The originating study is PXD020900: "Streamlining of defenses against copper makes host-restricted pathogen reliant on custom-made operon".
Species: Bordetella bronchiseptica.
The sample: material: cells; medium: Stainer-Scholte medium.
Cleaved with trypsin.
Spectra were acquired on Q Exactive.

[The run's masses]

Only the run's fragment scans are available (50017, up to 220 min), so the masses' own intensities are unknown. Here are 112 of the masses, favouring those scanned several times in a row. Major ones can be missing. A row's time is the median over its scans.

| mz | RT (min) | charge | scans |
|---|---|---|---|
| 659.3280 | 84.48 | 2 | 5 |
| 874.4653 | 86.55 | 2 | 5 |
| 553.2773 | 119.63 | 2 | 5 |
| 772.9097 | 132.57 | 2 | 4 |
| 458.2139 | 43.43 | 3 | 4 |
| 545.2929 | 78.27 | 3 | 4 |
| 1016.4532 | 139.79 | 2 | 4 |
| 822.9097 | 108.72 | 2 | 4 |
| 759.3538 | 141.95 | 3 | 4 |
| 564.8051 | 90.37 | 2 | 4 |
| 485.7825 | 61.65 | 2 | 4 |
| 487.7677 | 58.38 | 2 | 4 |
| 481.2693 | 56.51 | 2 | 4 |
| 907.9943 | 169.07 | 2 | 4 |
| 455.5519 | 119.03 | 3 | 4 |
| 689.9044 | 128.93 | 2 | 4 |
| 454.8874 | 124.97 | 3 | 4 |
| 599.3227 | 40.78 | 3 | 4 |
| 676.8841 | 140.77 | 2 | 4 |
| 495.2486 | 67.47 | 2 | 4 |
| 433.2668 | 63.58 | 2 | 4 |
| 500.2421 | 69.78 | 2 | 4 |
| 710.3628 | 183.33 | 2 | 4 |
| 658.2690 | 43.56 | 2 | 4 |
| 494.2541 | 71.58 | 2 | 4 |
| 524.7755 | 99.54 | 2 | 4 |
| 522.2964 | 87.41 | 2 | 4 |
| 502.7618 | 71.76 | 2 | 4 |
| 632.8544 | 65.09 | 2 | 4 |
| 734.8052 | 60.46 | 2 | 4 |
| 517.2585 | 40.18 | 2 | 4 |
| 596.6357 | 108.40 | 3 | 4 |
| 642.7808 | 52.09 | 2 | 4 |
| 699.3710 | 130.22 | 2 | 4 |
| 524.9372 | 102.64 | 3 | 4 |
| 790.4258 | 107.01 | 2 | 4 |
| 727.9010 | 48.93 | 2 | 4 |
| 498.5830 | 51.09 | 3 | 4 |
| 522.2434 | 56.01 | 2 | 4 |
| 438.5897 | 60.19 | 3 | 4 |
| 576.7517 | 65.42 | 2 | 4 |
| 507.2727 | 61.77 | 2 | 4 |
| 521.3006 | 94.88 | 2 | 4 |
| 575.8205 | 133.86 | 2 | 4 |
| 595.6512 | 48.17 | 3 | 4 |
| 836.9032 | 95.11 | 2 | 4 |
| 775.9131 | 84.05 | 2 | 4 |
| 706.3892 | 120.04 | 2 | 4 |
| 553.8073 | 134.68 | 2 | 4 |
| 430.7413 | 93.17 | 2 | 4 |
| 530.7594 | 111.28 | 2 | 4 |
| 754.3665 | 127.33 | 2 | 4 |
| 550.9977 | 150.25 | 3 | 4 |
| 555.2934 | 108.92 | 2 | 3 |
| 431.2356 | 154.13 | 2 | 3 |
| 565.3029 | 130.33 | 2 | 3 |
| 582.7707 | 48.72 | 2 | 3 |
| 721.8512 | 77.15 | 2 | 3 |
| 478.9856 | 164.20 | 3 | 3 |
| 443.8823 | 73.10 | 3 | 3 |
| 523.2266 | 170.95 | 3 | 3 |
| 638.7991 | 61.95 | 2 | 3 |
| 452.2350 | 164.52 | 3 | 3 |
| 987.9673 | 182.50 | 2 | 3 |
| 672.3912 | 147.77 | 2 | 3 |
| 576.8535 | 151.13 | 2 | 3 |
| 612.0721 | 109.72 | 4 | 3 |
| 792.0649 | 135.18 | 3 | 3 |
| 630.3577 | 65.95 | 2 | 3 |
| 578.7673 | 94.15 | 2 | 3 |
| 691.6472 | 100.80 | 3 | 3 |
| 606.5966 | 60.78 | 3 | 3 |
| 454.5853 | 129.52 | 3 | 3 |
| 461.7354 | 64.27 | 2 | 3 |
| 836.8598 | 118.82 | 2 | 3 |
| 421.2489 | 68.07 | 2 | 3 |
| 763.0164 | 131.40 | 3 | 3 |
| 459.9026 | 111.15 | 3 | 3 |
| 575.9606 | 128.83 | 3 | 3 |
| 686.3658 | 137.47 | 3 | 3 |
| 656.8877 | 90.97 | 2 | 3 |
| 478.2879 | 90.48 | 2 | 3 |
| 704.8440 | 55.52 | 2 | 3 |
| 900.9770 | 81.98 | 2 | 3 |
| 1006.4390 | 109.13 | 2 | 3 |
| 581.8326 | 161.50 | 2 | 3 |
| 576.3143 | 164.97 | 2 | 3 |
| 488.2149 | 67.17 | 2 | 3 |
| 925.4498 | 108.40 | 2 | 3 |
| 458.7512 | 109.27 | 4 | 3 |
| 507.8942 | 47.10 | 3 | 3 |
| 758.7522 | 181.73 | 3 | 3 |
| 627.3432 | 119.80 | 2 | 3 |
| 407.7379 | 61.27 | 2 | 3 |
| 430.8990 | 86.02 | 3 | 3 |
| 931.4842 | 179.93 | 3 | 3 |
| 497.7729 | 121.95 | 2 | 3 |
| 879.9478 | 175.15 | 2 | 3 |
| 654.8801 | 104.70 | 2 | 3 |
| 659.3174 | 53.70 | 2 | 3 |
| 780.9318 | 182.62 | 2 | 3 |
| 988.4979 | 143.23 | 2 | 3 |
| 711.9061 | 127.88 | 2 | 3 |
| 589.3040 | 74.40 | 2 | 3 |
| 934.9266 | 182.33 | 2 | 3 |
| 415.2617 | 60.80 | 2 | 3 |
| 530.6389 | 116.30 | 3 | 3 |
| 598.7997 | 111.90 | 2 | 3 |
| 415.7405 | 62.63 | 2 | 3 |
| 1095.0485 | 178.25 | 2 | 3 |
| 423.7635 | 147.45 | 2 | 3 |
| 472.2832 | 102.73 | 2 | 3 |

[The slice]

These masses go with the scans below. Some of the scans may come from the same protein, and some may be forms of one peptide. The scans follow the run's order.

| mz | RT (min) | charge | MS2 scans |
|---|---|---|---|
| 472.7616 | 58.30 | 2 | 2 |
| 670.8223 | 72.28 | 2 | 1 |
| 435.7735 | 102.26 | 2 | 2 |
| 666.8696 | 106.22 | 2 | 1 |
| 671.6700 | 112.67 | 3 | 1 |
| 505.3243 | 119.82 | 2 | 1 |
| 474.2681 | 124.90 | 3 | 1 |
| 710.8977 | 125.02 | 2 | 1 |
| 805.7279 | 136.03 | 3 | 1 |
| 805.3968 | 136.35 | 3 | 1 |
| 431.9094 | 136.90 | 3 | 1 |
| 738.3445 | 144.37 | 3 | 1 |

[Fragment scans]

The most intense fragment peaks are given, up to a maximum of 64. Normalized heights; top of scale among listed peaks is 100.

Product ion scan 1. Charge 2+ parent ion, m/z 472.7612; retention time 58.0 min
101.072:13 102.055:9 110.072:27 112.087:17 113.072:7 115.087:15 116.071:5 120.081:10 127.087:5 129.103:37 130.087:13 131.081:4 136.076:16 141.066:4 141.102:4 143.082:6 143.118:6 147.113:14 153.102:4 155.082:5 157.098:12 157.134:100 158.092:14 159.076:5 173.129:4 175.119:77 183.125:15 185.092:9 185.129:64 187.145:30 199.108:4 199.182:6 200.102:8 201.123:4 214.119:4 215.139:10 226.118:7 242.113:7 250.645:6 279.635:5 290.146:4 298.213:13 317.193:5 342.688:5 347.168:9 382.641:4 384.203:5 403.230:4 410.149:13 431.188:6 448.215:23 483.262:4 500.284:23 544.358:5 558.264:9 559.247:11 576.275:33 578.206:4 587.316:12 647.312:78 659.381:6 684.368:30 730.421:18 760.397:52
Peak annotations: 175.119 y1 +R | 290.146 y2 +D | 347.168 y3 +G | 448.215 y4 +T | 576.275 y5 +Q | 647.312 y6 +A | 760.397 y7 +L | 185.129 b2 +AL | 298.213 b3 +L | 158.092 y1-NH3 | 431.188 y4-NH3 | 558.264 y5-H2O | 559.247 y5-NH3 | 279.635 y5-H2O(2+) | 157.134 a2 | 200.102 internal AQ | 101.072 immonium Q | 112.087 immonium R-NH3
Shortlist:
#1 ALLAQTGDR - 0.99
Protein: Transcription-repair-coupling factor (mfd, A0ABR4RKZ4)
Probable co-eluting peptide: ASTPSPLDR, charge 2, m/z 472.25; its peaks: 159.076 b2 | 403.230 y3 | 500.284 y4 | 587.316 y5 | 684.368 y6

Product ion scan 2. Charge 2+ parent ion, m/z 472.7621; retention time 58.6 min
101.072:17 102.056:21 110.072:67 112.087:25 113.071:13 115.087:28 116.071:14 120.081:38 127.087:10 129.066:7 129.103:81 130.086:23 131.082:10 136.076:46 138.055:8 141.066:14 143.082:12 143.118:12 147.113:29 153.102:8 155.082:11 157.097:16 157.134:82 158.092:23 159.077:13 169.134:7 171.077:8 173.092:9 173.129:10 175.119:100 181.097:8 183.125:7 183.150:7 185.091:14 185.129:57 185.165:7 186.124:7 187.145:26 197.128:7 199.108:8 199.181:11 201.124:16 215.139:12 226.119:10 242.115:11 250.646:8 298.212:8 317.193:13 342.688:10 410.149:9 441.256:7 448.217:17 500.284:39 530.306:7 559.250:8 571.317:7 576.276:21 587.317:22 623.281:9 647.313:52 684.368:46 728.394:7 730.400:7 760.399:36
The same precursor as scan 1. Recurring here: that scan's b2, b3, y1, y4, y5, y6 and y7.
Peak annotations: 175.119 y1 +R | 448.217 y4 +TGD | 576.276 y5 +Q | 647.313 y6 +A | 760.399 y7 +L | 185.129 b2 +AL | 298.212 b3 +L | 158.092 y1-NH3 | 559.250 y5-NH3 | 157.134 a2 | 101.072 immonium Q | 112.087 immonium R-NH3
Shortlist:
#1 ALLAQTGDR - 0.99
Protein: Transcription-repair-coupling factor (mfd, A0ABR4RKZ4)

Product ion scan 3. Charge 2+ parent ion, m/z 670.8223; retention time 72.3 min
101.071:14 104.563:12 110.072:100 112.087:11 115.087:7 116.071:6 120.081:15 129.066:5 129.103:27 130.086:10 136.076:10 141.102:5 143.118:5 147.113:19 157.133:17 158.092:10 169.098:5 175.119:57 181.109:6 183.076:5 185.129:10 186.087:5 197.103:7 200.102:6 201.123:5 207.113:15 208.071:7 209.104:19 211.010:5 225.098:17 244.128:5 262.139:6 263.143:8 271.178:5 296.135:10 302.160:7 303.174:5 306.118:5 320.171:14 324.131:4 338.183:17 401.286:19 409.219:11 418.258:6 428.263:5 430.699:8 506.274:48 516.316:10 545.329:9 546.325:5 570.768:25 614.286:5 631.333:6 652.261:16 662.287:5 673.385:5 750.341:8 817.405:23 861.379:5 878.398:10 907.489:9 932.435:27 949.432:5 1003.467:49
Peak annotations: 175.119 y1 +R | 401.286 y3 +LI | 516.316 y4 +D | 631.333 y5 +D | 817.405 y7 +GE | 932.435 y8 +D | 1003.467 y9 +A | 570.768 y10(2+) +H | 614.286 y11(2+) +S | 201.123 b2 +LS | 338.183 b3 +H | 409.219 b4 +A | 158.092 y1-NH3 | 271.178 y2-NH3 | 320.171 b3-H2O | 181.109 internal HA-CO | 197.103 internal SH-CO | 209.104 internal HA | 225.098 internal SH | 296.135 internal SHA | 324.131 internal HAD | 110.072 immonium H | 112.087 immonium R-NH3
Shortlist:
#1 LSHADGEDDLIR - 0.99
Protein: Transcription-repair-coupling factor (mfd, A0ABR4RKZ4)

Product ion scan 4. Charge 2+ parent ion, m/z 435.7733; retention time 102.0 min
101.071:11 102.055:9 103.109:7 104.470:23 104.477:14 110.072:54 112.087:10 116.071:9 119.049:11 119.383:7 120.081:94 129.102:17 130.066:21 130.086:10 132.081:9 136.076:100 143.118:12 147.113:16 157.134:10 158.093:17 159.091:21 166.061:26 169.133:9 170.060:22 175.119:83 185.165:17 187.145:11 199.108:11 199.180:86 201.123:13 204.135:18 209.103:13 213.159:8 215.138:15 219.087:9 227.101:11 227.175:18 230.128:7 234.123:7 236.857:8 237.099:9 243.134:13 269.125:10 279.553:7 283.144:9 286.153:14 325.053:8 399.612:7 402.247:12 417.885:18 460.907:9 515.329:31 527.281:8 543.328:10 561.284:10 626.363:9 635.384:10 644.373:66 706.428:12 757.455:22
Peak annotations: 175.119 y1 +R | 402.247 y3 +VQ | 515.329 y4 +L | 644.373 y5 +E | 757.455 y6 +I | 227.175 b2 +II | 158.093 y1-NH3 | 286.153 y2-NH3 | 626.363 y5-H2O | 199.180 a2 | 101.071 immonium Q | 102.055 immonium E | 112.087 immonium R-NH3
Shortlist:
#1 IIELVQR - 0.99
Protein: Transcription-repair-coupling factor (mfd, A0ABR4RKZ4)

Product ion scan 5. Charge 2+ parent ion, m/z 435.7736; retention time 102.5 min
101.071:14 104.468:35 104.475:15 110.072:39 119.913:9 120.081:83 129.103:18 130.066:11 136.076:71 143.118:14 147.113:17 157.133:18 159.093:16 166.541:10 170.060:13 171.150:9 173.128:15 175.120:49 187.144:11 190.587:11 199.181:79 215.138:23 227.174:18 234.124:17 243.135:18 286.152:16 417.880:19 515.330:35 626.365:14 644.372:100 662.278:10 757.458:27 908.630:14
The same precursor as scan 4. Recurring here: scan 4's b2, y1, y4, y5 and y6.
Peak annotations: 175.120 y1 +R | 515.330 y4 +LVQ | 644.372 y5 +E | 757.458 y6 +I | 227.174 b2 +II | 286.152 y2-NH3 | 626.365 y5-H2O | 199.181 a2 | 101.071 immonium Q
Shortlist:
#1 IIELVQR - 0.95
Protein: Transcription-repair-coupling factor (mfd, A0ABR4RKZ4)

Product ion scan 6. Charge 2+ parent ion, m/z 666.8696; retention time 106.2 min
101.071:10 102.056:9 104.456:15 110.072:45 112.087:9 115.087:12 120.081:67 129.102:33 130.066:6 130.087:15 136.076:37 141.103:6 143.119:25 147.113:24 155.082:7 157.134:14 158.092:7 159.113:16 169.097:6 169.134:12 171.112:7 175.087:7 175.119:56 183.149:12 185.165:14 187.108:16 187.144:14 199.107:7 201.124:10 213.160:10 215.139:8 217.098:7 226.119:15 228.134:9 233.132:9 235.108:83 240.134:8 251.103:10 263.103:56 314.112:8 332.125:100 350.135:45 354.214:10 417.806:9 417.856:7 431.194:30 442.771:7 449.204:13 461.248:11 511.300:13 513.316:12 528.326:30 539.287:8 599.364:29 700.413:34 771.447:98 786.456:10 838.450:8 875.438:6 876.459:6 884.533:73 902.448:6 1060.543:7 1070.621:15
Peak annotations: 175.119 y1 +R | 528.326 y4 +PQK | 599.364 y5 +A | 700.413 y6 +T | 771.447 y7 +A | 884.533 y8 +I | 442.771 y8(2+) | 263.103 b2 +DF | 350.135 b3 +S | 449.204 b4 +V | 158.092 y1-NH3 | 511.300 y4-NH3 | 332.125 b3-H2O | 431.194 b4-H2O | 235.108 a2 | 141.103 internal AP-CO | 159.113 internal SV-CO | 169.097 internal AP | 185.165 internal VI-CO | 187.108 internal SV | 213.160 internal VI | 226.119 internal PQ | 354.214 internal PQK | 101.071 immonium Q | 112.087 immonium R-NH3 | 120.081 immonium F
Shortlist:
#1 DFSVIATAPQKR - 0.99
Protein: Transcription-repair-coupling factor (mfd, A0ABR4RKZ4)

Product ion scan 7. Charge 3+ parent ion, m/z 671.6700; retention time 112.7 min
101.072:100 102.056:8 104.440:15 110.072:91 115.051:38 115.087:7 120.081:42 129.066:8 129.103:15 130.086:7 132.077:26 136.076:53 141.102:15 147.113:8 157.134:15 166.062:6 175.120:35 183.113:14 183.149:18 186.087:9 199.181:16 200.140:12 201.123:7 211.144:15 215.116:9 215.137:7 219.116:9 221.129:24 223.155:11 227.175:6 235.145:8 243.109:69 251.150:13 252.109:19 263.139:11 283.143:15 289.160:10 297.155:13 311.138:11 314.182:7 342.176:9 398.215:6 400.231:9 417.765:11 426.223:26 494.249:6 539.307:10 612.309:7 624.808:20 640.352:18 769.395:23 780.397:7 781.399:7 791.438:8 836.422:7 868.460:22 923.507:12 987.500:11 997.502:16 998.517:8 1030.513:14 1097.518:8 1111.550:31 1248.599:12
Peak annotations: 175.120 y1 +R | 289.160 y2 +N | 426.223 y3 +H | 539.307 y4 +I | 640.352 y5 +T | 769.395 y6 +E | 868.460 y7 +V | 997.502 y8 +E | 1111.550 y9 +N | 1248.599 y10 +H | 624.808 y10(2+) | 836.422 y13(2+) +YFL | 115.051 b2 +GG | 243.109 b3 +Q | 342.176 b4 +V | 215.116 a3 | 314.182 a4 | 186.087 internal GQ | 215.137 internal TI | 223.155 internal LH-CO | 235.145 internal VY-CO | 251.150 internal LH | 252.109 internal HN | 263.139 internal VY | 283.143 internal YF-CO | 311.138 internal YF | 101.072 immonium Q | 102.056 immonium E | 110.072 immonium H | 120.081 immonium F | 136.076 immonium Y
Shortlist:
#1 GGQVYFLHNEVETIHNR - 0.99
Protein: Transcription-repair-coupling factor (mfd, A0ABR4RKZ4)

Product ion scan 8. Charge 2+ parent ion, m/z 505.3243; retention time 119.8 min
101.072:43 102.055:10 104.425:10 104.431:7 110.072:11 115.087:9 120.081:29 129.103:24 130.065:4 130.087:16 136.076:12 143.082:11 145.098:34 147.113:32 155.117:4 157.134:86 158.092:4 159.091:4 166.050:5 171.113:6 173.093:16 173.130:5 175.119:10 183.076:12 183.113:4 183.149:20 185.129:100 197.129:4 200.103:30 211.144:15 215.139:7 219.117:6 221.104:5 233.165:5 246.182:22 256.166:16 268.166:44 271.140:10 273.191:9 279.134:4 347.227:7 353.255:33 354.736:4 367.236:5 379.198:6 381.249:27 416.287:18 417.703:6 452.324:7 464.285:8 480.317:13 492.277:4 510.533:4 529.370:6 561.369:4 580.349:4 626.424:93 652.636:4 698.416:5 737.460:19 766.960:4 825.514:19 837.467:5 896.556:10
Peak annotations: 147.113 y1 +K | 246.182 y2 +V | 416.287 y4 +GI | 529.370 y5 +L | 626.424 y6 +P | 825.514 y8 +AQ | 896.556 y9 +A | 185.129 b2 +LA | 256.166 b3 +A | 129.103 y1-H2O | 130.087 y1-NH3 | 737.460 y7-NH3 | 157.134 a2 | 115.087 internal AA-CO | 143.082 internal AA | 171.113 internal LG | 183.149 internal PL-CO | 200.103 internal AQ | 211.144 internal PL | 268.166 internal PLG | 271.140 internal AAQ | 381.249 internal PLGI | 480.317 internal PLGIV | 101.072 immonium Q
Shortlist:
#1 LAAQPLGIVK - 0.99
Protein: Transcription-repair-coupling factor (mfd, A0ABR4RKZ4)

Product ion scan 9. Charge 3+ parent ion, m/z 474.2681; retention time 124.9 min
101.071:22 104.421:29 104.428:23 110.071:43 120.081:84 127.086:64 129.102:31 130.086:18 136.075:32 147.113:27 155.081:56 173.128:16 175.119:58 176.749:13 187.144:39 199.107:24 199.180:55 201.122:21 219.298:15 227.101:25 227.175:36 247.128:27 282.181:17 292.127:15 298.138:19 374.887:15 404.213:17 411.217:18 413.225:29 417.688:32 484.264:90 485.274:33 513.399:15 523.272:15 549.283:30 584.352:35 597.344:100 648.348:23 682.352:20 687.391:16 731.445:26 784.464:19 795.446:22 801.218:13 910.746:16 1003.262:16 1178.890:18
Peak annotations: 175.119 y1 +R | 413.225 y3 +TH | 484.264 y4 +A | 597.344 y5 +L | 411.217 b4 | 298.138 internal PEA | 101.071 immonium Q | 110.071 immonium H
Shortlist:
#1 LPEAAQTLLATHR - 0.90
Protein: Transcription-repair-coupling factor (mfd, A0ABR4RKZ4)

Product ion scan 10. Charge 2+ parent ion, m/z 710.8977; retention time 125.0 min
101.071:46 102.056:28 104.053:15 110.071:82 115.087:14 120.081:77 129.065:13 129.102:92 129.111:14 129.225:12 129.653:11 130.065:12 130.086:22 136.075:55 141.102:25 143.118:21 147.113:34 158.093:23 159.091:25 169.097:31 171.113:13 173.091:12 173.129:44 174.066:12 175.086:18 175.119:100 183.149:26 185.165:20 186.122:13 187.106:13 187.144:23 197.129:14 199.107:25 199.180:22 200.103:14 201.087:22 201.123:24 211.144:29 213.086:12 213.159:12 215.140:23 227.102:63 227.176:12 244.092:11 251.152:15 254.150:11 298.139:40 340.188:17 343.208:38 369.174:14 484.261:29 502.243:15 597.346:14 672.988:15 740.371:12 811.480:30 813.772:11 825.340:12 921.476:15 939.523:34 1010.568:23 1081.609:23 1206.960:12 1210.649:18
Same neutral mass as scan 9, at another charge and at about the same time. Recurring here: scan 9's y1, y4 and y5.
Peak annotations: 175.119 y1 +R | 484.261 y4 +ATH | 597.346 y5 +L | 811.480 y7 +TL | 1010.568 y9 +AQ | 1081.609 y10 +A | 1210.649 y11 +E | 211.144 b2 +LP | 340.188 b3 +E | 158.093 y1-NH3 | 183.149 a2 | 298.139 internal PEA | 369.174 internal PEAA | 101.071 immonium Q | 102.056 immonium E | 110.071 immonium H
Shortlist:
#1 LPEAAQTLLATHR - 0.99
Protein: Transcription-repair-coupling factor (mfd, A0ABR4RKZ4)

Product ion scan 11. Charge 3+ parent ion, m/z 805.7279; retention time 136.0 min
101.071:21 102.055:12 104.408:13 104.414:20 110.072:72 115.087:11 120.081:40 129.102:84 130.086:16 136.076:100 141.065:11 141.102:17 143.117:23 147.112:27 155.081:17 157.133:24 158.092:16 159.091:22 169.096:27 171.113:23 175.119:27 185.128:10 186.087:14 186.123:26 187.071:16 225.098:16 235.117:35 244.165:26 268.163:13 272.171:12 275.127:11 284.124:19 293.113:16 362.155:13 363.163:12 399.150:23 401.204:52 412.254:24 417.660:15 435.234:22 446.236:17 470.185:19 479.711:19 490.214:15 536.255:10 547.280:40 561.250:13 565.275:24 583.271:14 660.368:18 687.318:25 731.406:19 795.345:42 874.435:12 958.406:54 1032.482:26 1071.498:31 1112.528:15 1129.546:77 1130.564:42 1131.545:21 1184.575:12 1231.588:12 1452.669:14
Peak annotations: 147.112 y1 +K | 446.236 y4 +NNA | 547.280 y5 +T | 660.368 y6 +I | 731.406 y7 +A | 1032.482 y10 +GED | 1129.546 y11 +P | 565.275 y11(2+) | 225.098 b2 +SH | 362.155 b3 +H | 490.214 b4 +Q | 561.250 b5 +A | 795.345 b7 +YA | 958.406 b8 +Y | 479.711 b8(2+) | 1071.498 b9 +L | 536.255 b9(2+) | 1184.575 b10 +L | 129.102 y1-H2O | 130.086 y1-NH3 | 1112.528 y11-NH3 | 155.081 internal PG | 157.133 internal AI-CO | 158.092 internal NA-CO | 185.128 internal AI | 186.087 internal NA | 187.071 internal GE | 284.124 internal PGE | 363.163 internal QAY | 399.150 internal PGED | 401.204 internal DAIT | 470.185 internal PGEDA | 583.271 internal PGEDAI | 101.071 immonium Q | 102.055 immonium E | 110.072 immonium H | 136.076 immonium Y
Shortlist:
#1 SHHQAYAYLLTPGEDAITNNAK via the M+1 peak - 0.99
Protein: Transcription-repair-coupling factor (mfd, A0ABR4RKZ4)

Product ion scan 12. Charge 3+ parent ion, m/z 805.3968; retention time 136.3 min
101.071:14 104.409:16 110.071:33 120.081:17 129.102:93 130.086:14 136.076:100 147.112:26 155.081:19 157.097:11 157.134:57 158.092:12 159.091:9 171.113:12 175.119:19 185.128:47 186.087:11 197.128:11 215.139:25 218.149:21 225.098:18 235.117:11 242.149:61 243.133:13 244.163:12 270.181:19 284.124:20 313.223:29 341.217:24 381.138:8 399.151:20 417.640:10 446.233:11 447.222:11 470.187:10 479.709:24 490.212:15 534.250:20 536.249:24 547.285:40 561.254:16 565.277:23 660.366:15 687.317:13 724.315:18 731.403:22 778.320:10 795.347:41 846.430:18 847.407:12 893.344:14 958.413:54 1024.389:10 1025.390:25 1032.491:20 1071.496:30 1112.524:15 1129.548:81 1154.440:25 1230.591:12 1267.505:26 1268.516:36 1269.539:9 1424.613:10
Peak annotations: 147.112 y1 +K | 218.149 y2 +A | 446.233 y4 +NN | 547.285 y5 +T | 660.366 y6 +I | 731.403 y7 +A | 846.430 y8 +D | 1032.491 y10 +GE | 1129.548 y11 +P | 565.277 y11(2+) | 1230.591 y12 +T | 225.098 b2 +SH | 490.212 b4 +HQ | 561.254 b5 +A | 724.315 b6 +Y | 795.347 b7 +A | 958.413 b8 +Y | 479.709 b8(2+) | 1071.496 b9 +L | 536.249 b9(2+) | 129.102 y1-H2O | 130.086 y1-NH3 | 1112.524 y11-NH3 | 778.320 b7-NH3 | 155.081 internal PG | 158.092 internal NA-CO | 186.087 internal NA | 197.128 internal LT-H2O | 215.139 internal LT | 284.124 internal PGE | 399.151 internal PGED | 470.187 internal PGEDA | 101.071 immonium Q | 110.071 immonium H | 136.076 immonium Y
Shortlist:
#1 SHHQAYAYLLTPGEDAITNNAK - 0.99
Protein: Transcription-repair-coupling factor (mfd, A0ABR4RKZ4)
Probable co-eluting peptide: AIGVLEMDDESGGDAK, charge 2, m/z 803.86; its peaks: 185.128 b2 | 242.149 b3 | 341.217 b4 | 447.222 y5 | 534.250 y6 | 893.344 y9 | 1024.389 y10

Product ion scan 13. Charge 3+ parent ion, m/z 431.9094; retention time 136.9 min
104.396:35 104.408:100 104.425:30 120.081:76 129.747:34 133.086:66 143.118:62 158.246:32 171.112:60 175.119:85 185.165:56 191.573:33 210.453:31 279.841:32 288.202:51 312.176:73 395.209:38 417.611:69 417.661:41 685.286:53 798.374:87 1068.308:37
Peak annotations: 175.119 y1 +R | 312.176 y2 +H | 685.286 y5 +DEE | 798.374 y6 +I | 171.112 b2 +LG | 143.118 a2
Shortlist:
#1 LGLVIIDEEHR - 0.99
Protein: Transcription-repair-coupling factor (mfd, A0ABR4RKZ4)

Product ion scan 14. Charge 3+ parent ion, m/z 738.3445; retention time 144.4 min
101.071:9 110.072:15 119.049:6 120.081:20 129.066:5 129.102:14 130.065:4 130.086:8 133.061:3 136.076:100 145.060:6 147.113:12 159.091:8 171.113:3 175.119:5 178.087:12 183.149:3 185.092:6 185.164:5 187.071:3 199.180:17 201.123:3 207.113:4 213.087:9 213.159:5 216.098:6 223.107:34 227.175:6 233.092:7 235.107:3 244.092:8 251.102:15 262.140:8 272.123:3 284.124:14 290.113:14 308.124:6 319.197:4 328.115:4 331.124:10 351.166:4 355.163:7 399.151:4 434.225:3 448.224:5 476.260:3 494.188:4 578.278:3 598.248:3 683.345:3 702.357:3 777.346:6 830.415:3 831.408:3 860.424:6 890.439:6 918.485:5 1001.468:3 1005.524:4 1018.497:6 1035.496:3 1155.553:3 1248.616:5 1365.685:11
Peak annotations: 147.113 y1 +K | 262.140 y2 +D | 448.224 y3 +W | 777.346 y7 | 890.439 y8 +L | 1018.497 y9 +Q | 1155.553 y10 +H | 578.278 y10(2+) | 1365.685 y12 +PL | 683.345 y12(2+) | 860.424 y16(2+) | 251.102 b2 +YS | 308.124 b3 +G | 494.188 b5 +AD | 129.102 y1-H2O | 130.086 y1-NH3 | 216.098 y3-NH3(2+) | 1001.468 y9-NH3 | 233.092 b2-H2O | 290.113 b3-H2O | 223.107 a2 | 129.066 internal GA | 145.060 internal SG | 171.113 internal LG | 185.092 internal DP-CO | 187.071 internal AD | 213.087 internal DP | 244.092 internal GAD | 284.124 internal ADP | 328.115 internal DPD | 331.124 internal SGAD | 355.163 internal PDAA | 399.151 internal ADPD | 476.260 internal PLHQ | 101.071 immonium Q | 110.072 immonium H | 136.076 immonium Y | 159.091 immonium W
Shortlist:
#1 YSGADPDAAPLHQLGSGQWDK - 0.99
Protein: Transcription-repair-coupling factor (mfd, A0ABR4RKZ4)

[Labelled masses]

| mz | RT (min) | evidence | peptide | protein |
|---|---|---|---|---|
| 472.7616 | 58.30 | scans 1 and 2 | ALLAQTGDR | mfd |
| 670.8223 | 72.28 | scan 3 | LSHADGEDDLIR | mfd |
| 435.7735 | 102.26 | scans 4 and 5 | IIELVQR | mfd |
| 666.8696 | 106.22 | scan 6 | DFSVIATAPQKR | mfd |
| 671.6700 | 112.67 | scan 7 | GGQVYFLHNEVETIHNR | mfd |
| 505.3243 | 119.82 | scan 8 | LAAQPLGIVK | mfd |
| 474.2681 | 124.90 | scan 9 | LPEAAQTLLATHR | mfd |
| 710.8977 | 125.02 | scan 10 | LPEAAQTLLATHR | mfd |
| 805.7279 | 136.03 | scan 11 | SHHQAYAYLLTPGEDAITNNAK via the M+1 peak | mfd |
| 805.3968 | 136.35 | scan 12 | SHHQAYAYLLTPGEDAITNNAK | mfd |
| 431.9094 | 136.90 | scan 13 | LGLVIIDEEHR | mfd |
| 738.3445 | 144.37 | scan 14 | YSGADPDAAPLHQLGSGQWDK | mfd |

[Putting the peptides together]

- Scans 1, 2, 3, 4, 5, 6, 7, 8, 9, 10, 11, 12, 13 and 14: 10 peptides of Transcription-repair-coupling factor (mfd, A0ABR4RKZ4). These scans cover residues 379-387, 541-561, 732-742, 781-792, 818-834, 915-936, 1039-1050, 1062-1074, 1077-1086 and 1109-1115 of its 1151 residues.